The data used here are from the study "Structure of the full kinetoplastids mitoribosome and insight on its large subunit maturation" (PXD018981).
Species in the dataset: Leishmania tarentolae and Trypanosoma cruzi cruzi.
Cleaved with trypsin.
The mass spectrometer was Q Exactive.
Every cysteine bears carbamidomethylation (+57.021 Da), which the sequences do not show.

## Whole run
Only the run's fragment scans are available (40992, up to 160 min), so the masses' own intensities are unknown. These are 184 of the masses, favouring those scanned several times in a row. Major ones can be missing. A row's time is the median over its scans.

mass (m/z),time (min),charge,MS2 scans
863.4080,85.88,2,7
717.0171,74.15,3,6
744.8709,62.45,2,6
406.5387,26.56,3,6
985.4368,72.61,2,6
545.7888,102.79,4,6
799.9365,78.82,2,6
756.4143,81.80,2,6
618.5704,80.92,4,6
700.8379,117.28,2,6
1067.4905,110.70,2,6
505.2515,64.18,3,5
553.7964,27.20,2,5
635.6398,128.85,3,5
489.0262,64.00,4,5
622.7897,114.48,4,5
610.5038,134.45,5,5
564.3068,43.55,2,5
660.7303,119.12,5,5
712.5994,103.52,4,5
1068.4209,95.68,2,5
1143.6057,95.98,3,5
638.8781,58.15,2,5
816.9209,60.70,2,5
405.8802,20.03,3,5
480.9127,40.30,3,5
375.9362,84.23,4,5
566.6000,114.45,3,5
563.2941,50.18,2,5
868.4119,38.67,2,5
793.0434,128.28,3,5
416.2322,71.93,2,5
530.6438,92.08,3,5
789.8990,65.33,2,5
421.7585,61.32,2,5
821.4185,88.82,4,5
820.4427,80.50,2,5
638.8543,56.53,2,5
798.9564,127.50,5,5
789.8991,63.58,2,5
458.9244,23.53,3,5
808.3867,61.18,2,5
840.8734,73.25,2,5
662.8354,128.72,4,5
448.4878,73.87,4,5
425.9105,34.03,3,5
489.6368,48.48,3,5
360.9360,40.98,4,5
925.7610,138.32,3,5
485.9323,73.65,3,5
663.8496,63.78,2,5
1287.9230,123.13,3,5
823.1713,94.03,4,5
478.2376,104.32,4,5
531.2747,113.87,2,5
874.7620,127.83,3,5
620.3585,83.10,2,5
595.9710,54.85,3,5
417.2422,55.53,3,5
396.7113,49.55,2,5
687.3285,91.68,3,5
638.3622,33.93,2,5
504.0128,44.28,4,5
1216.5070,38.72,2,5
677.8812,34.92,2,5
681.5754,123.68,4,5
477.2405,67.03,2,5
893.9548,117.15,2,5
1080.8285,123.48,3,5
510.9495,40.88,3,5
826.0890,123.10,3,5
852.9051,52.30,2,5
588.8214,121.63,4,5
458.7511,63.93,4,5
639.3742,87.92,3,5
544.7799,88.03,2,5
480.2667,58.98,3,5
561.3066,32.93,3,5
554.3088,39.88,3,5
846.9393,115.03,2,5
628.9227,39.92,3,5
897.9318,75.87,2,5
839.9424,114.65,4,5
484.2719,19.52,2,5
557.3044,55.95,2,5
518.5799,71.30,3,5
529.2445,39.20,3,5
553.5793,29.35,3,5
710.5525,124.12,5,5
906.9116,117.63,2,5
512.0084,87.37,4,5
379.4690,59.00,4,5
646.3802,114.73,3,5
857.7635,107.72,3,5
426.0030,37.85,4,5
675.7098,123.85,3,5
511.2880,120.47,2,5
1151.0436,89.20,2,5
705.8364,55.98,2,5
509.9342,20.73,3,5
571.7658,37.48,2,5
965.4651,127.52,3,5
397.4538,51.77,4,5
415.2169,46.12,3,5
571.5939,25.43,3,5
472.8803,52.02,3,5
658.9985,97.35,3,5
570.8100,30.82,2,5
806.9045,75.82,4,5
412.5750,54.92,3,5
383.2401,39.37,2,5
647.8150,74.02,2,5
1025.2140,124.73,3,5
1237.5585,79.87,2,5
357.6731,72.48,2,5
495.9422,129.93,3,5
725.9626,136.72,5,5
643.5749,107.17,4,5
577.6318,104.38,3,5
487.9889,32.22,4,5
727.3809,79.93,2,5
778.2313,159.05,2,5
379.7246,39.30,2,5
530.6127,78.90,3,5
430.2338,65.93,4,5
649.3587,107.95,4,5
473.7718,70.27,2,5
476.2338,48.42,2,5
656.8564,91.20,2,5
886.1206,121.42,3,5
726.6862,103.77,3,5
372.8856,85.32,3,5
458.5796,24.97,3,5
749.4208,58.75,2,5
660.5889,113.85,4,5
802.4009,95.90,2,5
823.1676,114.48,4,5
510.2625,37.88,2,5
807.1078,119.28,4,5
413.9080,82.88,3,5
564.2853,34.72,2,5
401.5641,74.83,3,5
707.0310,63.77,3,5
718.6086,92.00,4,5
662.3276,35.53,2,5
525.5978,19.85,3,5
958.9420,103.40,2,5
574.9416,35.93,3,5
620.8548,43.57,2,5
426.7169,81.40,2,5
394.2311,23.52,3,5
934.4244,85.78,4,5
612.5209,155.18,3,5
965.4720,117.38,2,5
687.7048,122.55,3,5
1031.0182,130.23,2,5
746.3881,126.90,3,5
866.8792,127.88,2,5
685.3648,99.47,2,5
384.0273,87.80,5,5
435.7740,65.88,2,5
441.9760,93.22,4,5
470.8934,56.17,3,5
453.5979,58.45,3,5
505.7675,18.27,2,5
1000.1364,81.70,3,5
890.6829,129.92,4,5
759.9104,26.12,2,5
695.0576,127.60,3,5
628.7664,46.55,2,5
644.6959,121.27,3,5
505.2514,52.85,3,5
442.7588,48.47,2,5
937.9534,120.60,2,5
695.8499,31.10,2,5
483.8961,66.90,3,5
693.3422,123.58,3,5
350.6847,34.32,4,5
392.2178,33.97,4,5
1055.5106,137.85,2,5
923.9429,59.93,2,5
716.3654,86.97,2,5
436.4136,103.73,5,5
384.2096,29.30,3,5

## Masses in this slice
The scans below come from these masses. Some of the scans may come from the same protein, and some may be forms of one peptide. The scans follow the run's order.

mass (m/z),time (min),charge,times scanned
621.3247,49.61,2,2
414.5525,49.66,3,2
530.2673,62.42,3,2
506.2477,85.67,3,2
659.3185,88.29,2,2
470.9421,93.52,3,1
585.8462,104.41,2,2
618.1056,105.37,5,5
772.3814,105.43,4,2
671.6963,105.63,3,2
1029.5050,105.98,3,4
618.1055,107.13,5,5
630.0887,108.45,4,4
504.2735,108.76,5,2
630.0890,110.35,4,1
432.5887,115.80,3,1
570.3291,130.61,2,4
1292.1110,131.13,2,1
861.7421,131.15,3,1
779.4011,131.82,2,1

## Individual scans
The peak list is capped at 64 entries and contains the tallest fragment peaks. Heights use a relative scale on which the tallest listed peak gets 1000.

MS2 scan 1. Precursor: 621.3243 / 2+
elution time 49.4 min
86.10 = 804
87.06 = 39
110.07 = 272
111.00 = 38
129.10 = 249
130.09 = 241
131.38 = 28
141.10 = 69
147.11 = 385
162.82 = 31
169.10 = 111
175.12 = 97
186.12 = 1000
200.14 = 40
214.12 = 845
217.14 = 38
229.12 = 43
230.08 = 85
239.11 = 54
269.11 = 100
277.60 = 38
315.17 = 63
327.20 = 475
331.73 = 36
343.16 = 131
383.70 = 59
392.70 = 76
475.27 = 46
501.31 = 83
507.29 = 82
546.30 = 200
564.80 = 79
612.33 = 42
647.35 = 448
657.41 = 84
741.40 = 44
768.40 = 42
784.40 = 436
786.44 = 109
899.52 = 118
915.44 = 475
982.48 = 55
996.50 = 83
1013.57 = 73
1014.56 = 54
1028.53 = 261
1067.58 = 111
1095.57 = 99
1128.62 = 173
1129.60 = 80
Proposed sequence: NVLMHTASVNR (prob. 99%)
From: Enoyl-CoA hydratase/isomerase domain-containing protein (LtaPh_3633800, A0A640KUU3)
Ions assigned:
86.10,L/I immonium
87.06,a1
110.07,H immonium
175.12,y1
186.12,a2
214.12,b2
239.11,internal-HT
269.11,internal-MH
315.17,y6-H2O^2+
327.20,b3
383.70,y7-H2O^2+
392.70,y7^2+
475.27,y4
546.30,y5
647.35,y6
784.40,y7
915.44,y8
1028.53,y9

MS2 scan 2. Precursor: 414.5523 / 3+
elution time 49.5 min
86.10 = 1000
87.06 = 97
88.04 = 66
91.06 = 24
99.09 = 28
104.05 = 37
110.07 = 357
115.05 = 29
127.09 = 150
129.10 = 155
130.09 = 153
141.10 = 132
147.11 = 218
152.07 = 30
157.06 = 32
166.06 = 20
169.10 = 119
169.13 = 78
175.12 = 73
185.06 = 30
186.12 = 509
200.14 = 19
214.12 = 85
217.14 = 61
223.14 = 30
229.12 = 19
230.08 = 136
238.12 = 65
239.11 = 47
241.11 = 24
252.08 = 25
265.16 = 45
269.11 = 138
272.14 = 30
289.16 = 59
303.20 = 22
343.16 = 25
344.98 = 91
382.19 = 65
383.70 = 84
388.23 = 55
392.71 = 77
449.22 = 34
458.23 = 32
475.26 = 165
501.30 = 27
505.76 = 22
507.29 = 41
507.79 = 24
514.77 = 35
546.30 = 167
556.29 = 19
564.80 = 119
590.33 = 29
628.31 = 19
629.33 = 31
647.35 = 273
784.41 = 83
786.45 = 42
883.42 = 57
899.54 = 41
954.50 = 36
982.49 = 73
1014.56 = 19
The same neutral mass as scan 1, in a different charge state and at about the same time. The peaks in common include that scan's b2, y1, y4, y5, y6, y7 and y7^2+.
Proposed sequence: NVLMHTASVNR (prob. 99%)
From: Enoyl-CoA hydratase/isomerase domain-containing protein (LtaPh_3633800, A0A640KUU3)
Ions assigned:
86.10,L/I immonium
87.06,a1
104.05,M immonium
110.07,H immonium
175.12,y1
186.12,a2
214.12,b2
239.11,internal-HT
241.11,internal-MH-CO
269.11,internal-MH
272.14,y2-NH3
289.16,y2
382.19,internal-LMH
383.70,y7-H2O^2+
388.23,y3
392.71,y7^2+
449.22,y8-H2O^2+
458.23,y8^2+
475.26,y4
505.76,y9-H2O^2+
514.77,y9^2+
546.30,y5
629.33,y6-H2O
647.35,y6
784.41,y7

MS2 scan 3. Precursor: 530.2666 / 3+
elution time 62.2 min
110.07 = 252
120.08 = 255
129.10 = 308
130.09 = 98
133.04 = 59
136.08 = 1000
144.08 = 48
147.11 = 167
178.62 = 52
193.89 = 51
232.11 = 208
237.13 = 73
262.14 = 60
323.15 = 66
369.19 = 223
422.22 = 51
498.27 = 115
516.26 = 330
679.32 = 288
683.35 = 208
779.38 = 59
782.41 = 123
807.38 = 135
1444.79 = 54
Proposed sequence: RPDFYQVGQHVDK (prob. 99%)
From: Enoyl-CoA hydratase/isomerase domain-containing protein (LtaPh_3633800, A0A640KUU3)
Ions assigned:
110.07,H immonium
120.08,F immonium
129.10,y1-H2O
130.09,y1-NH3
136.08,Y immonium
147.11,y1
237.13,b2-NH3
262.14,y2
323.15,internal-GQH
369.19,b3
498.27,y4
516.26,b4
679.32,b5
683.35,y6
779.38,a6
782.41,y7
807.38,b6

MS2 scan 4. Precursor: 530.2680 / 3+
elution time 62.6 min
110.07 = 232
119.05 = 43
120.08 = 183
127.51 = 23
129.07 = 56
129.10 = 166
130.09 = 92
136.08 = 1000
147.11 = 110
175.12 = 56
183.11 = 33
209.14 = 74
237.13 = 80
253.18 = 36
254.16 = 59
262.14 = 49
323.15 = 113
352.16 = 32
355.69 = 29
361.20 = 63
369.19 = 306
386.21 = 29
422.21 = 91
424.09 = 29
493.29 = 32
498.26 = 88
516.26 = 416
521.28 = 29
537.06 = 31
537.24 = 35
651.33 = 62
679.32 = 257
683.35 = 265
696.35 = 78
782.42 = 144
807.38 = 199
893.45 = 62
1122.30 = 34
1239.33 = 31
The same precursor as scan 3 and at about the same time. Shared peaks include scan 3's b4, b5, b6, y1, y2, y4, y6 and y7.
Proposed sequence: RPDFYQVGQHVDK (prob. 99%)
From: Enoyl-CoA hydratase/isomerase domain-containing protein (LtaPh_3633800, A0A640KUU3)
Ions assigned:
110.07,H immonium
120.08,F immonium
129.10,y1-H2O
130.09,y1-NH3
136.08,Y immonium
147.11,y1
237.13,b2-NH3
254.16,b2
262.14,y2
323.15,internal-GQH
352.16,b3-NH3
361.20,y3
369.19,b3
422.21,internal-VGQH
498.26,y4
516.26,b4
651.33,a5
679.32,b5
683.35,y6
782.42,y7
807.38,b6
893.45,y8-NH3

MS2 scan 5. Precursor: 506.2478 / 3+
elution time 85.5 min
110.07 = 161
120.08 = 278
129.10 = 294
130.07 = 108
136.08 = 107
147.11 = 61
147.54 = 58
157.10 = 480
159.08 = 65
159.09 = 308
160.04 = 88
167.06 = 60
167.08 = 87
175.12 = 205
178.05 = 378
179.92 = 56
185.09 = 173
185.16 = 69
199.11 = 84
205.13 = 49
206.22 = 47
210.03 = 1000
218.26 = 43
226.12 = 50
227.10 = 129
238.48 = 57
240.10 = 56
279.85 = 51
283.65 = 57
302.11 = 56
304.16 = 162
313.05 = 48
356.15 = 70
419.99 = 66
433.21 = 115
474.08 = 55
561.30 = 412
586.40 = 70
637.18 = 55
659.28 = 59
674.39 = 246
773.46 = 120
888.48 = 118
Proposed sequence: SPEEWDVIKEER (prob. 99%)
From: Enoyl-CoA hydratase/isomerase domain-containing protein (LtaPh_3633800, A0A640KUU3)
Ions assigned:
157.10,a2
159.09,W immonium
167.08,b2-H2O
175.12,y1
185.09,b2
304.16,y2
356.15,internal-PEE
433.21,y3
561.30,y4
674.39,y5
773.46,y6
888.48,y7

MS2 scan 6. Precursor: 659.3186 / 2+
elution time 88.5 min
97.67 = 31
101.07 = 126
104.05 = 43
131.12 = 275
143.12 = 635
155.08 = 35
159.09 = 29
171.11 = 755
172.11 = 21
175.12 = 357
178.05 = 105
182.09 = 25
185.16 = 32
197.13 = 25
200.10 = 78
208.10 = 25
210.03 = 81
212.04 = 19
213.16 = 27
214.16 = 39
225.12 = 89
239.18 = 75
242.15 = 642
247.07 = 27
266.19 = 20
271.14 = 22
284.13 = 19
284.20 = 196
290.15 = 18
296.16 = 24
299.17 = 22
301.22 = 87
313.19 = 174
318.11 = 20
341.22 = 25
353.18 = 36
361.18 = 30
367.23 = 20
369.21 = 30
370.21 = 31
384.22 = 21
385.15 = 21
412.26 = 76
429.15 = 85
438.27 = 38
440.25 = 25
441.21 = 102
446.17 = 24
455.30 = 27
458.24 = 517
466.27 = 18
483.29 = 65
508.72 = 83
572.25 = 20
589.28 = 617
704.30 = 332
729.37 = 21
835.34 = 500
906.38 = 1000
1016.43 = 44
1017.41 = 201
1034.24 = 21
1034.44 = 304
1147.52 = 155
Proposed sequence: AVLQAMDMPADR (prob. 99%)
From: Enoyl-CoA hydratase/isomerase domain-containing protein (LtaPh_3633800, A0A640KUU3)
Ions assigned:
101.07,Q immonium
104.05,M immonium
143.12,a2
171.11,b2
172.11,internal-QA-CO
175.12,y1
185.16,internal-VL-CO
200.10,internal-QA
213.16,internal-VL
214.16,internal-LQ-CO
242.15,internal-LQ
247.07,internal-MD
266.19,b3-H2O
284.13,internal-PAD
284.20,b3
290.15,y2
313.19,internal-LQA
318.11,internal-AMD
341.22,internal-VLQ
361.18,y3
412.26,b4
441.21,y4-NH3
455.30,a5
458.24,y4
466.27,b5-NH3
483.29,b5
508.72,y9-H2O^2+
572.25,y5-NH3
589.28,y5
704.30,y6
729.37,b7
835.34,y7
906.38,y8
1016.43,y9-H2O
1017.41,y9-NH3
1034.44,y9
1147.52,y10

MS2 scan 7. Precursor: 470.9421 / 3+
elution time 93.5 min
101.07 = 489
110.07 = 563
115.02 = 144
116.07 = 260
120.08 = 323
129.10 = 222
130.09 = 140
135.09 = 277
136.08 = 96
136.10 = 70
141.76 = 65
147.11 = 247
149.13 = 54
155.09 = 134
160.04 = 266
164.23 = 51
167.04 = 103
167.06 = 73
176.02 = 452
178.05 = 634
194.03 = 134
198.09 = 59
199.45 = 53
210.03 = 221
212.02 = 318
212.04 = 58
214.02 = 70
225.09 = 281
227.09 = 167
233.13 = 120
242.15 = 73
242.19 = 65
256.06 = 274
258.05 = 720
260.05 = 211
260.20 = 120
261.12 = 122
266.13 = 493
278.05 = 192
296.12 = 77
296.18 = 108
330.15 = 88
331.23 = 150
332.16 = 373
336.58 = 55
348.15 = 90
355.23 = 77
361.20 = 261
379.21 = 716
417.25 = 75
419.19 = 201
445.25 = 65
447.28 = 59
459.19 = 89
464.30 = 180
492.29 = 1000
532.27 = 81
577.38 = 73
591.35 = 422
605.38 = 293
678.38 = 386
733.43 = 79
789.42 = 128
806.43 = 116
Proposed sequence: HQLLLQSPYALK (prob. 99%)
From: Enoyl-CoA hydratase/isomerase domain-containing protein (LtaPh_3633800, A0A640KUU3)
Ions assigned:
101.07,Q immonium
110.07,H immonium
129.10,y1-H2O
130.09,y1-NH3
136.08,Y immonium
147.11,y1
242.19,y2-H2O
260.20,y2
266.13,b2
296.18,y5^2+
330.15,internal-SPY-H2O
331.23,y3
332.16,internal-PYA
348.15,internal-SPY
355.23,internal-QLL
361.20,b3-H2O
379.21,b3
419.19,internal-SPYA
445.25,internal-PYAL
464.30,a4
492.29,b4
532.27,b9-NH3^2+
577.38,a5
591.35,y5
605.38,b5
678.38,y6
733.43,b6
789.42,y7-NH3
806.43,y7

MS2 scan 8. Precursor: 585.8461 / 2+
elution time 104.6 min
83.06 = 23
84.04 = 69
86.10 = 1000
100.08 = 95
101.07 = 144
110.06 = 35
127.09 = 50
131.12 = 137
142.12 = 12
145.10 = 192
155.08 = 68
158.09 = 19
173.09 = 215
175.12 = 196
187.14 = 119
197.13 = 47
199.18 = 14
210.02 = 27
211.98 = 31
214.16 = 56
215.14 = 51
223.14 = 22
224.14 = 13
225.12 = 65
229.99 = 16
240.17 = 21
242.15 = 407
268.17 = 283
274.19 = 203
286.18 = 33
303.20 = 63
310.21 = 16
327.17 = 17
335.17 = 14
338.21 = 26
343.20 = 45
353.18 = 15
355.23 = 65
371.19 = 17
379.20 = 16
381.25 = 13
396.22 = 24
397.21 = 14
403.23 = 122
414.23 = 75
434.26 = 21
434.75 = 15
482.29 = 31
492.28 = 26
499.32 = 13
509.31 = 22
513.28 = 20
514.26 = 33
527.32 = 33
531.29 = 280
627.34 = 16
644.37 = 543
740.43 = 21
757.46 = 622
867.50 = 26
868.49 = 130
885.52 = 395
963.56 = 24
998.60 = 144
Proposed sequence: ATLQLLQEVR (prob. 99%)
From: Enoyl-CoA hydratase/isomerase domain-containing protein (LtaPh_3633800, A0A640KUU3)
Ions assigned:
84.04,E-H2O immonium
86.10,L/I immonium
101.07,Q immonium
145.10,a2
155.08,b2-H2O
158.09,y1-NH3
173.09,b2
175.12,y1
187.14,internal-TL-CO
197.13,internal-TL-H2O
214.16,internal-LQ-CO
215.14,internal-TL
242.15,internal-LQ
268.17,b3-H2O
274.19,y2
286.18,b3
343.20,internal-TLQ
353.18,internal-LQE-H2O
355.23,internal-LQL
371.19,internal-LQE
396.22,b4-H2O
397.21,b4-NH3
403.23,y3
414.23,b4
434.26,y7-H2O^2+
434.75,y7-NH3^2+
499.32,a5
509.31,b5-H2O
513.28,y4-H2O
514.26,y4-NH3
527.32,b5
531.29,y4
627.34,y5-NH3
644.37,y5
740.43,y6-NH3
757.46,y6
867.50,y7-H2O
868.49,y7-NH3
885.52,y7
998.60,y8

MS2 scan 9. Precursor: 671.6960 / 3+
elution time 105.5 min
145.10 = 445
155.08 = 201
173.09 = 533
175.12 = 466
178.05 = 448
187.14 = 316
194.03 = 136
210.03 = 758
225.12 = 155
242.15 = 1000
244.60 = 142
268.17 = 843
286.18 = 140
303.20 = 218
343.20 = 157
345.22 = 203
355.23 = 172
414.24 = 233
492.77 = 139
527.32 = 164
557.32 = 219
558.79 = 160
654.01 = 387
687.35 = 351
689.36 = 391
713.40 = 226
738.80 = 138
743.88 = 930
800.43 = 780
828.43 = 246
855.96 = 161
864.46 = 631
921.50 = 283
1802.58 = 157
Relative to scan 8, the neutral mass is about 842.39 Da heavier. Recurring here: that scan's b2, b3, b4, b5 and y1.
Proposed sequence: ATLQLLQEVRGDGSAEAVR (prob. 99%)
From: Enoyl-CoA hydratase/isomerase domain-containing protein (LtaPh_3633800, A0A640KUU3)
Ions assigned:
145.10,a2
155.08,b2-H2O
173.09,b2
175.12,y1
242.15,internal-LQ
268.17,b3-H2O
286.18,b3
343.20,internal-TLQ
345.22,y3
355.23,internal-LQL
414.24,b4
527.32,b5
558.79,y11^2+
687.35,y13^2+
689.36,y7
743.88,y14^2+
800.43,y15^2+
864.46,y16^2+

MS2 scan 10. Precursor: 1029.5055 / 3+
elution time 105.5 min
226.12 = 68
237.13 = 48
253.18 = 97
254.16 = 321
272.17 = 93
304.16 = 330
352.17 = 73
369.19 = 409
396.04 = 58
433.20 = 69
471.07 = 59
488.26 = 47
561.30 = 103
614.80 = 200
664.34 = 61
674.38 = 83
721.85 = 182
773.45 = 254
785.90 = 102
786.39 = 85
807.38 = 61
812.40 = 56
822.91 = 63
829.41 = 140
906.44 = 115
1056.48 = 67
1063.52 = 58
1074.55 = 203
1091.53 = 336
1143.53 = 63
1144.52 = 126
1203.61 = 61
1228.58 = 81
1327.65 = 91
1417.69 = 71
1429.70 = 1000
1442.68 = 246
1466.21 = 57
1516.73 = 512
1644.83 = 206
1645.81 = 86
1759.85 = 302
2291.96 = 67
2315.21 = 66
Against scan 4, the neutral mass is about 1497.71 Da heavier. Shared peaks include scan 4's b2, b3 and b6. Shifted by that mass: scan 4's y1 to 1644.83 (y13 here), y2 to 1759.85 (y14 here).
Proposed sequence: RPDFYQVGQHVDKSPEEWDVIKEER (prob. 99%)
From: Enoyl-CoA hydratase/isomerase domain-containing protein (LtaPh_3633800, A0A640KUU3)
Ions assigned:
237.13,b2-NH3
254.16,b2
304.16,y2
352.17,b3-NH3
369.19,b3
433.20,y3
561.30,y4
614.80,b10^2+
664.34,b11^2+
674.38,y5
721.85,b12^2+
773.45,y6
785.90,b13^2+
807.38,b6
822.91,y13^2+
829.41,b14^2+
906.44,b7
1074.55,y8
1091.53,b9
1203.61,y9
1228.58,b10
1327.65,b11
1429.70,y11
1442.68,b12
1516.73,y12
1644.83,y13
1759.85,y14

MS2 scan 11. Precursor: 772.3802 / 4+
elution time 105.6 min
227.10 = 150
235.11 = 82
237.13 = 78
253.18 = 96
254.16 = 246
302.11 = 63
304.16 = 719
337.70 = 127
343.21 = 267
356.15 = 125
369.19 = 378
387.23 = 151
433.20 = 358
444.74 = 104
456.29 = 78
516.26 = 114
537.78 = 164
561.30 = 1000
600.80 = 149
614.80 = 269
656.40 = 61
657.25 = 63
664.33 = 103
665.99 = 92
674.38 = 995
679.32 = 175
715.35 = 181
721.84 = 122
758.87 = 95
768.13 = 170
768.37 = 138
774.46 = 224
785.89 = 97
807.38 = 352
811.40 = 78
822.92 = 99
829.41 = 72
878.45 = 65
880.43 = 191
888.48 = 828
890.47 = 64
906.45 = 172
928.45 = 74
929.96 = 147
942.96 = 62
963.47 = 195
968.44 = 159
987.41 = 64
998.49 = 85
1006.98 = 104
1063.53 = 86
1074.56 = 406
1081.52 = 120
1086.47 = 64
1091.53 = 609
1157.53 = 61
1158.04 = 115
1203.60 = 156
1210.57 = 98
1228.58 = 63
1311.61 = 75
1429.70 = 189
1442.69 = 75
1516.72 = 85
The same neutral mass as scan 10, in a different charge state and at about the same time. The peaks in common include that scan's y3, y4, y5, y8, y9, y11, y12 and y13^2+.
Proposed sequence: RPDFYQVGQHVDKSPEEWDVIKEER (prob. 99%)
From: Enoyl-CoA hydratase/isomerase domain-containing protein (LtaPh_3633800, A0A640KUU3)
Ions assigned:
227.10,internal-PE
237.13,b2-NH3
254.16,b2
302.11,internal-WD
304.16,y2
337.70,y5^2+
356.15,internal-PEE
369.19,b3
387.23,y6^2+
433.20,y3
444.74,y7^2+
516.26,b4
537.78,y8^2+
561.30,y4
614.80,b10^2+
657.25,internal-PEEWD
664.33,b11^2+
665.99,y16^3+
674.38,y5
679.32,b5
715.35,y11^2+
721.84,b12^2+
758.87,y12^2+
768.13,p-NH3^4+
768.37,p-NH3^4+ iso1
785.89,b13^2+
807.38,b6
822.92,y13^2+
829.41,b14^2+
878.45,a7
880.43,y14^2+
888.48,y7
906.45,b7
928.45,b23^3+
929.96,y15^2+
963.47,b8
998.49,y16^2+
1006.98,b17^2+
1063.53,a9
1074.56,y8
1091.53,b9
1157.53,b19^2+
1158.04,b19^2+ iso1
1203.60,y9
1210.57,b10-H2O
1228.58,b10
1429.70,y11
1442.69,b12
1516.72,y12

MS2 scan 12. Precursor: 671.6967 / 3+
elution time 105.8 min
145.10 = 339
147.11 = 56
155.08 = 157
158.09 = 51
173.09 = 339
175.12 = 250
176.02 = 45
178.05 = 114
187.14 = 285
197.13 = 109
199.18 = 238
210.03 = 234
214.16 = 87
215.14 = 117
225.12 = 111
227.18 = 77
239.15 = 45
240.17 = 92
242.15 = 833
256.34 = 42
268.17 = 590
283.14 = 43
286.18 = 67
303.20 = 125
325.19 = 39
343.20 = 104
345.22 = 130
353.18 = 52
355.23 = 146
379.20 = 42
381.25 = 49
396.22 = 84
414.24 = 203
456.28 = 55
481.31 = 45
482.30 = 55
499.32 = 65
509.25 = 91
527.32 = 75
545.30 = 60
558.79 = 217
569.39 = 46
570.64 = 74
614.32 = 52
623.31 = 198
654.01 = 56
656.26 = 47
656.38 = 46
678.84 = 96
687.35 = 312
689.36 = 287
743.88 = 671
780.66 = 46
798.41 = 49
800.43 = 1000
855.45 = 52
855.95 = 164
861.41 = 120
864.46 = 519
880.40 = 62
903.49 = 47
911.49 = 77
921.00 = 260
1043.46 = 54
Same precursor as scan 9 and at about the same time. Recurring here: scan 9's y1, y3, y7, y11^2+, y13^2+, y14^2+, y15^2+ and y16^2+.
Proposed sequence: ATLQLLQEVRGDGSAEAVR (prob. 99%)
From: Enoyl-CoA hydratase/isomerase domain-containing protein (LtaPh_3633800, A0A640KUU3)
Ions assigned:
145.10,a2
155.08,b2-H2O
158.09,y1-NH3
173.09,b2
175.12,y1
187.14,internal-TL-CO
197.13,internal-TL-H2O
199.18,internal-LL-CO
214.16,internal-LQ-CO
215.14,internal-TL
227.18,internal-LL
242.15,internal-LQ
268.17,b3-H2O
286.18,b3
325.19,internal-TLQ-H2O
343.20,internal-TLQ
345.22,y3
355.23,internal-LQL
396.22,b4-H2O
414.24,b4
499.32,a5
509.25,y10^2+
527.32,b5
545.30,y5
558.79,y11^2+
614.32,y6-H2O
623.31,y12^2+
678.84,y13-NH3^2+
687.35,y13^2+
689.36,y7
743.88,y14^2+
800.43,y15^2+
855.45,y16-H2O^2+
855.95,y16-NH3^2+
861.41,y9
864.46,y16^2+
921.00,y17^2+

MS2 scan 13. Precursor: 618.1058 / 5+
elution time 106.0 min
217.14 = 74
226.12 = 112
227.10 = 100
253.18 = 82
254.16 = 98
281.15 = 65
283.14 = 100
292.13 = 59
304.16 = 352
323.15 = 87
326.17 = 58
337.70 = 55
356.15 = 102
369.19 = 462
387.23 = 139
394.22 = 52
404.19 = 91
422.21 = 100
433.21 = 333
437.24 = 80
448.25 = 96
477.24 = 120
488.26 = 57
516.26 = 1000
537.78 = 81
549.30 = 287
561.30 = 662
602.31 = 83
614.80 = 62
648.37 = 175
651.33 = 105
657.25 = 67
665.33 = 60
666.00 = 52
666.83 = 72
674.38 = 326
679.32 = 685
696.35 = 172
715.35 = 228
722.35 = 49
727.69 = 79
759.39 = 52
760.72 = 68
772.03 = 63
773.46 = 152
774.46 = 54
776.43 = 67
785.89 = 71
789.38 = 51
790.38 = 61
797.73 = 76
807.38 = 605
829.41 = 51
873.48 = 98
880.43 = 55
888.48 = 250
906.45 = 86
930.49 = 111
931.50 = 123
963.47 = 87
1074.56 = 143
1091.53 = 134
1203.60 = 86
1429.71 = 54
Same neutral mass as scan 11, at another charge and at about the same time. Shared peaks include that scan's y7, y8, y8^2+, y9, y11, y11^2+, y14^2+ and y16^3+.
Proposed sequence: RPDFYQVGQHVDKSPEEWDVIKEER (prob. 99%)
From: Enoyl-CoA hydratase/isomerase domain-containing protein (LtaPh_3633800, A0A640KUU3)
Ions assigned:
227.10,internal-PE
254.16,b2
281.15,y4^2+
292.13,internal-YQ
304.16,y2
323.15,internal-GQH
337.70,y5^2+
356.15,internal-PEE
369.19,b3
387.23,y6^2+
404.19,b6^2+
422.21,internal-VGQH
433.21,y3
477.24,y11^3+
488.26,a4
516.26,b4
537.78,y8^2+
561.30,y4
602.31,y9^2+
614.80,b10^2+
651.33,a5
657.25,internal-PEEWD
666.00,y16^3+
666.83,y10^2+
674.38,y5
679.32,b5
715.35,y11^2+
727.69,y18^3+
760.72,y19^3+
772.03,b19^3+
785.89,b13^2+
807.38,b6
829.41,b14^2+
880.43,y14^2+
888.48,y7
906.45,b7
963.47,b8
1074.56,y8
1091.53,b9
1203.60,y9
1429.71,y11

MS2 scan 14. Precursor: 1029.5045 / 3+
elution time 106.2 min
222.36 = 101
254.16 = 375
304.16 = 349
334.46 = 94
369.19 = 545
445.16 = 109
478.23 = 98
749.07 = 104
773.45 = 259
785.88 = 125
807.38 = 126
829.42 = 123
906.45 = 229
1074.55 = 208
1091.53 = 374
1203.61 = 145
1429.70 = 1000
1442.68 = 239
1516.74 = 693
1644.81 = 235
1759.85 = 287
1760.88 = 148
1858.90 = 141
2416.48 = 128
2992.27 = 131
Same neutral mass as scan 11, at another charge. Shared peaks include scan 11's b12, b13^2+, b14^2+, y2, y8, y9, y11 and y12.
Proposed sequence: RPDFYQVGQHVDKSPEEWDVIKEER (prob. 99%)
From: Enoyl-CoA hydratase/isomerase domain-containing protein (LtaPh_3633800, A0A640KUU3)
Ions assigned:
254.16,b2
304.16,y2
369.19,b3
773.45,y6
785.88,b13^2+
807.38,b6
829.42,b14^2+
906.45,b7
1074.55,y8
1091.53,b9
1203.61,y9
1429.70,y11
1442.68,b12
1516.74,y12
1644.81,y13
1759.85,y14
1858.90,y15

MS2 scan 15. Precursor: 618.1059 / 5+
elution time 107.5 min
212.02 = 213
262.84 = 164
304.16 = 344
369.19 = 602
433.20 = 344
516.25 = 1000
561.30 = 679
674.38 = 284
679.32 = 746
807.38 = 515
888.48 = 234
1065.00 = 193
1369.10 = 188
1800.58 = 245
Same precursor as scan 13. Shared peaks include that scan's b4, b5, b6, y2, y3, y4, y5 and y7.
Proposed sequence: RPDFYQVGQHVDKSPEEWDVIKEER (prob. 90%)
From: Enoyl-CoA hydratase/isomerase domain-containing protein (LtaPh_3633800, A0A640KUU3)
Ions assigned:
304.16,y2
369.19,b3
433.20,y3
516.25,b4
561.30,y4
674.38,y5
679.32,b5
807.38,b6
888.48,y7

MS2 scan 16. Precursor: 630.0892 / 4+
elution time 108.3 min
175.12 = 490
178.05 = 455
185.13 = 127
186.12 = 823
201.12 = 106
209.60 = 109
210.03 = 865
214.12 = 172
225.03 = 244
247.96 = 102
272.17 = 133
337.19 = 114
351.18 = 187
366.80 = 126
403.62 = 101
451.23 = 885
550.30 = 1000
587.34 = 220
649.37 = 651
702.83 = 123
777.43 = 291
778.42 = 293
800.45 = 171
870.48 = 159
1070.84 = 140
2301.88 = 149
Proposed sequence: NVHKAHLPTRPLPDYEVVFER (prob. 90%)
From: Enoyl-CoA hydratase/isomerase domain-containing protein (LtaPh_3633800, A0A640KUU3)
Ions assigned:
175.12,y1
186.12,a2
214.12,b2
351.18,b3
451.23,y3
649.37,y5
778.42,y6
800.45,b7
870.48,b15^2+

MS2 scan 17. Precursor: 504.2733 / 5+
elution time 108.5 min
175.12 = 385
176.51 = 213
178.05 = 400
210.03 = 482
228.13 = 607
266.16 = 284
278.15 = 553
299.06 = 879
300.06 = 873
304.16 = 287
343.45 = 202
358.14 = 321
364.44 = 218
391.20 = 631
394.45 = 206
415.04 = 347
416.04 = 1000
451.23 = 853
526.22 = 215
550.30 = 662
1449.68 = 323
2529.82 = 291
Proposed sequence: NVHKAHLPTRPLPDYEVVFER (prob. 60%)
From: Enoyl-CoA hydratase/isomerase domain-containing protein (LtaPh_3633800, A0A640KUU3), if the peptide is right
Ions assigned:
175.12,y1
304.16,y2
451.23,y3
550.30,b5

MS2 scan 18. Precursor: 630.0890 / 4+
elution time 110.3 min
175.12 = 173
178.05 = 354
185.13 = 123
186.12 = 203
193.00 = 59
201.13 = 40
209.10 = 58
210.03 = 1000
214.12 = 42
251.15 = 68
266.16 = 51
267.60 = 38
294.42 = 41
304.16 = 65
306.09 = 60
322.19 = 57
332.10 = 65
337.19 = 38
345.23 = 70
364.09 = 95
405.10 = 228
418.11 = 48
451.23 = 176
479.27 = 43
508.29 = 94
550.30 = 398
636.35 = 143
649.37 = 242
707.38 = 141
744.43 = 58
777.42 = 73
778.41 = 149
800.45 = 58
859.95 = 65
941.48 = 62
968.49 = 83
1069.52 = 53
The same precursor as scan 16, but 2 min later. Recurring here: scan 16's b2, b7, y1, y3, y5 and y6.
Proposed sequence: NVHKAHLPTRPLPDYEVVFER (prob. 99%)
From: Enoyl-CoA hydratase/isomerase domain-containing protein (LtaPh_3633800, A0A640KUU3)
Ions assigned:
175.12,y1
186.12,a2
214.12,b2
304.16,y2
322.19,internal-AHL
451.23,y3
479.27,b4
649.37,y5
778.41,y6
800.45,b7
941.48,y7
Probably mixed in: ALLHATHLYHDAHANFAQYGLR, charge 4, m/z 630.57; its peaks: b2 185.13, y3 345.23, y4 508.29, y5 636.35, y6 707.38, y8 968.49

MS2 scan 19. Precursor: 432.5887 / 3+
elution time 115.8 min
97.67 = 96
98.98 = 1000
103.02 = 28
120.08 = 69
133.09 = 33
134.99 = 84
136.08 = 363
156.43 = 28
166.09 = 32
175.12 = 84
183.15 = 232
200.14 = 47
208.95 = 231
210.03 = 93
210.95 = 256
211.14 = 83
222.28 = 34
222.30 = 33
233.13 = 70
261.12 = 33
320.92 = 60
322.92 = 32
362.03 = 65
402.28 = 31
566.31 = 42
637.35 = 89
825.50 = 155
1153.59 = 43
Proposed sequence: YPPIYFLVKR (prob. 45%) / YPPIYFIVKR (prob. 45%)
The sequence fits with Ile and with Leu.
From: Enoyl-CoA hydratase/isomerase domain-containing protein (LtaPh_3633800, A0A640KUU3)
Ions assigned, taking the likeliest candidate:
120.08,F immonium
136.08,Y immonium
175.12,y1
233.13,a2
261.12,b2
402.28,y3
825.50,y6

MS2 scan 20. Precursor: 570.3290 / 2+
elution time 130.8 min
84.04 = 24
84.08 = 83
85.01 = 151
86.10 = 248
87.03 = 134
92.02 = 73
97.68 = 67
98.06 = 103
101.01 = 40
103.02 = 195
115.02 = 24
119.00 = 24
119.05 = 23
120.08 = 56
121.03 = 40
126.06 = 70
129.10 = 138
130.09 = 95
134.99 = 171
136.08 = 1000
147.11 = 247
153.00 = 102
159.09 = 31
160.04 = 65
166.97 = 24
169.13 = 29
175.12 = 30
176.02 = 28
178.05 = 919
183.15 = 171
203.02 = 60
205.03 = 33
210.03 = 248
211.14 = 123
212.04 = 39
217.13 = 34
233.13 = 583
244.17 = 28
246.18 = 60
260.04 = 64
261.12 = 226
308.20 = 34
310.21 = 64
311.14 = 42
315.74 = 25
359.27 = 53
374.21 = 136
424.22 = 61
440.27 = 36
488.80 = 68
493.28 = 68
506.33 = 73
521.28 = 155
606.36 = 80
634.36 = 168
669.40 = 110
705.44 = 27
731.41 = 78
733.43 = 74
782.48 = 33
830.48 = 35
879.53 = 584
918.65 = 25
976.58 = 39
Proposed sequence: YPPIYFLVK (prob. 50%) / YPPIYFIVK (prob. 50%)
The sequence fits with Ile and with Leu.
From: Enoyl-CoA hydratase/isomerase domain-containing protein (LtaPh_3633800, A0A640KUU3)
Ions assigned, taking the likeliest candidate:
84.08,K-NH3 immonium
86.10,L/I immonium
120.08,F immonium
129.10,y1-H2O
130.09,y1-NH3
136.08,Y immonium
147.11,y1
183.15,internal-PI-CO
211.14,internal-PI
233.13,a2
246.18,y2
261.12,b2
308.20,internal-PPI
311.14,internal-YF
359.27,y3
374.21,internal-PIY
424.22,internal-IYF
440.27,y7^2+
488.80,y8^2+
506.33,y4
521.28,internal-PIYF
634.36,internal-PIYFL
669.40,y5
731.41,internal-PPIYFL
733.43,internal-PIYFLV
782.48,y6
879.53,y7
976.58,y8

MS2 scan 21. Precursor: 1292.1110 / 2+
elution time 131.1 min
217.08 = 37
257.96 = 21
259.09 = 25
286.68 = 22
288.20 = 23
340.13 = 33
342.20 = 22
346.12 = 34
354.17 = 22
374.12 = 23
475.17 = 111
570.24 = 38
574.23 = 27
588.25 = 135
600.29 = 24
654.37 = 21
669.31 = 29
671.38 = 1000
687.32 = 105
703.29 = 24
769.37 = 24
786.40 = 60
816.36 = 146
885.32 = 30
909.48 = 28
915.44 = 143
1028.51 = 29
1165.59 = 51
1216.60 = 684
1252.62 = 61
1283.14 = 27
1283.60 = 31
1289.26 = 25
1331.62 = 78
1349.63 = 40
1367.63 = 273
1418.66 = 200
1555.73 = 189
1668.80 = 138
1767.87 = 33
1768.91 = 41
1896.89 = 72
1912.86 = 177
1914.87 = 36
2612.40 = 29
Proposed sequence: TDEELVEVLHSDPGFEDPSAQLR (prob. 99%)
From: Enoyl-CoA hydratase/isomerase domain-containing protein (LtaPh_3633800, A0A640KUU3)
Ions assigned:
217.08,b2
259.09,internal-EE
288.20,y2
340.13,internal-HSD
342.20,internal-ELV
346.12,b3
475.17,b4
570.24,b5-H2O
588.25,b5
600.29,y11-NH3^2+
654.37,y6-NH3
669.31,b6-H2O
671.38,y6
687.32,b6
769.37,y7-NH3
786.40,y7
816.36,b7
915.44,b8
1028.51,b9
1165.59,b10
1216.60,y11
1252.62,b11
1283.60,p-NH3^2+
1331.62,y12
1349.63,b12-H2O
1367.63,b12
1418.66,y13
1555.73,y14
1668.80,b15
1767.87,y16
1896.89,y17
1912.86,b17

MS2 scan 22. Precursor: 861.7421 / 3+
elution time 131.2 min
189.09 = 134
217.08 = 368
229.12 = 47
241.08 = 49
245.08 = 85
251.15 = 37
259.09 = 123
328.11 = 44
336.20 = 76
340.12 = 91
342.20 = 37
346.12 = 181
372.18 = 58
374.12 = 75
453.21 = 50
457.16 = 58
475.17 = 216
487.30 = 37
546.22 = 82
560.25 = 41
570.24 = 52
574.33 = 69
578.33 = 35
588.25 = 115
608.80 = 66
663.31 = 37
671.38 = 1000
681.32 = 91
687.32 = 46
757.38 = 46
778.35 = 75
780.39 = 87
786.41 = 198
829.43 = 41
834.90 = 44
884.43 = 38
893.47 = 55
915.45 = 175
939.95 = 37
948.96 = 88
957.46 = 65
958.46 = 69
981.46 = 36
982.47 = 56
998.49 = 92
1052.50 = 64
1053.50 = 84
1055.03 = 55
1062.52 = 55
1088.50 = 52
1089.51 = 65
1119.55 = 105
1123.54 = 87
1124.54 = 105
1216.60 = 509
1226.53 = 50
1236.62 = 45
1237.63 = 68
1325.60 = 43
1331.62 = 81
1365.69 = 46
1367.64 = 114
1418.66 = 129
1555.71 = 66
The same neutral mass as scan 21, at another charge and at about the same time. Shared peaks include scan 21's b6, b12, y6, y7, y11, y12, y13 and y14.
Proposed sequence: TDEELVEVLHSDPGFEDPSAQLR (prob. 99%)
From: Enoyl-CoA hydratase/isomerase domain-containing protein (LtaPh_3633800, A0A640KUU3)
Ions assigned:
189.09,a2
217.08,b2
229.12,internal-VE
241.08,internal-EE-H2O
245.08,internal-DE
251.15,internal-LH
259.09,internal-EE
328.11,b3-H2O
336.20,y6^2+
340.12,internal-HSD
342.20,internal-ELV
346.12,b3
372.18,internal-EEL
374.12,internal-DEE
453.21,internal-LHSD
457.16,b4-H2O
475.17,b4
487.30,y4
546.22,internal-PGFED
560.25,a5
570.24,b5-H2O
574.33,y5
588.25,b5
608.80,y11^2+
671.38,y6
687.32,b6
778.35,y14^2+
786.41,y7
884.43,y16^2+
915.45,y8
939.95,y17-H2O^2+
948.96,y17^2+
998.49,y18^2+
1055.03,y19^2+
1062.52,y9
1119.55,y10
1216.60,y11
1331.62,y12
1367.64,b12
1418.66,y13
1555.71,y14
Probably mixed in: SRAEAIEAEMKQLAAEDTFVSQR, charge 3, m/z 860.76; its peaks: b7 757.38, b9 957.46, y8 981.46, y9 1052.50, b10 1088.50, y10 1123.54, y11 1236.62

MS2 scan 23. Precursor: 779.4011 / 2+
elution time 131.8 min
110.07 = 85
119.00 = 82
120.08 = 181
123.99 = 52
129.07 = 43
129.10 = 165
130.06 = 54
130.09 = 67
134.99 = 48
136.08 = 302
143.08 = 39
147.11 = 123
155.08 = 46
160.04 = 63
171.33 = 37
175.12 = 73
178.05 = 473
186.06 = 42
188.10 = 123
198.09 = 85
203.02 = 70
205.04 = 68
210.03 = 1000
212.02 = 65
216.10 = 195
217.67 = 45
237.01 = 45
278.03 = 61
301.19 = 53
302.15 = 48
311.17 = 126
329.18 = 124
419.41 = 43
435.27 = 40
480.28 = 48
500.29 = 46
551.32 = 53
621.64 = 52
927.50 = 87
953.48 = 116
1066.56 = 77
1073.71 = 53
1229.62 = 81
Proposed sequence: NTLYLSEWAYAVK (prob. 99%)
From: Enoyl-CoA hydratase/isomerase domain-containing protein (LtaPh_3633800, A0A640KUU3)
Ions assigned:
129.10,y1-H2O
130.09,y1-NH3
136.08,Y immonium
147.11,y1
188.10,a2
198.09,b2-H2O
216.10,b2
301.19,a3
311.17,b3-H2O
329.18,b3
480.28,y4
551.32,y5
953.48,y8
1066.56,y9
1229.62,y10

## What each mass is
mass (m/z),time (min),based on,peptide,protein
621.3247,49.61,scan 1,NVLMHTASVNR,Enoyl-CoA hydratase/isomerase domain-containing protein (A0A640KUU3)
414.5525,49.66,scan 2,NVLMHTASVNR,Enoyl-CoA hydratase/isomerase domain-containing protein (A0A640KUU3)
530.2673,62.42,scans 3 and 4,RPDFYQVGQHVDK,Enoyl-CoA hydratase/isomerase domain-containing protein (A0A640KUU3)
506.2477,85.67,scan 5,SPEEWDVIKEER,Enoyl-CoA hydratase/isomerase domain-containing protein (A0A640KUU3)
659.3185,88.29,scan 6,AVLQAMDMPADR,Enoyl-CoA hydratase/isomerase domain-containing protein (A0A640KUU3)
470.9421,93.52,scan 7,HQLLLQSPYALK,Enoyl-CoA hydratase/isomerase domain-containing protein (A0A640KUU3)
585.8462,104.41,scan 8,ATLQLLQEVR,Enoyl-CoA hydratase/isomerase domain-containing protein (A0A640KUU3)
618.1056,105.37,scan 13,RPDFYQVGQHVDKSPEEWDVIKEER,Enoyl-CoA hydratase/isomerase domain-containing protein (A0A640KUU3)
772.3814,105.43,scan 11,RPDFYQVGQHVDKSPEEWDVIKEER,Enoyl-CoA hydratase/isomerase domain-containing protein (A0A640KUU3)
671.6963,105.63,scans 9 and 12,ATLQLLQEVRGDGSAEAVR,Enoyl-CoA hydratase/isomerase domain-containing protein (A0A640KUU3)
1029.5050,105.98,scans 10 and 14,RPDFYQVGQHVDKSPEEWDVIKEER,Enoyl-CoA hydratase/isomerase domain-containing protein (A0A640KUU3)
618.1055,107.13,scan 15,RPDFYQVGQHVDKSPEEWDVIKEER,Enoyl-CoA hydratase/isomerase domain-containing protein (A0A640KUU3)
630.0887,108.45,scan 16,NVHKAHLPTRPLPDYEVVFER,Enoyl-CoA hydratase/isomerase domain-containing protein (A0A640KUU3)
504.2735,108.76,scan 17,NVHKAHLPTRPLPDYEVVFER (uncertain),"Enoyl-CoA hydratase/isomerase domain-containing protein (A0A640KUU3), if the peptide is right"
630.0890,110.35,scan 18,NVHKAHLPTRPLPDYEVVFER,Enoyl-CoA hydratase/isomerase domain-containing protein (A0A640KUU3)
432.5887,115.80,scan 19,YPPIYFLVKR (I or L uncertain),Enoyl-CoA hydratase/isomerase domain-containing protein (A0A640KUU3)
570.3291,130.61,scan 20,YPPIYFLVK (I or L uncertain),Enoyl-CoA hydratase/isomerase domain-containing protein (A0A640KUU3)
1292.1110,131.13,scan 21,TDEELVEVLHSDPGFEDPSAQLR,Enoyl-CoA hydratase/isomerase domain-containing protein (A0A640KUU3)
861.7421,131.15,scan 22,TDEELVEVLHSDPGFEDPSAQLR,Enoyl-CoA hydratase/isomerase domain-containing protein (A0A640KUU3)
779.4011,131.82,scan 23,NTLYLSEWAYAVK,Enoyl-CoA hydratase/isomerase domain-containing protein (A0A640KUU3)

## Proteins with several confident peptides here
- Scans 1, 2, 3, 4, 5, 6, 7, 8, 9, 10, 11, 12, 13, 14, 15, 16, 18, 19, 20, 21, 22 and 23: 13 peptides of Enoyl-CoA hydratase/isomerase domain-containing protein (LtaPh_3633800, A0A640KUU3). These scans cover residues 693-703, 707-718, 736-812, 831-855 and 858-878 of its 1170 residues. Scan 17 may belong here too.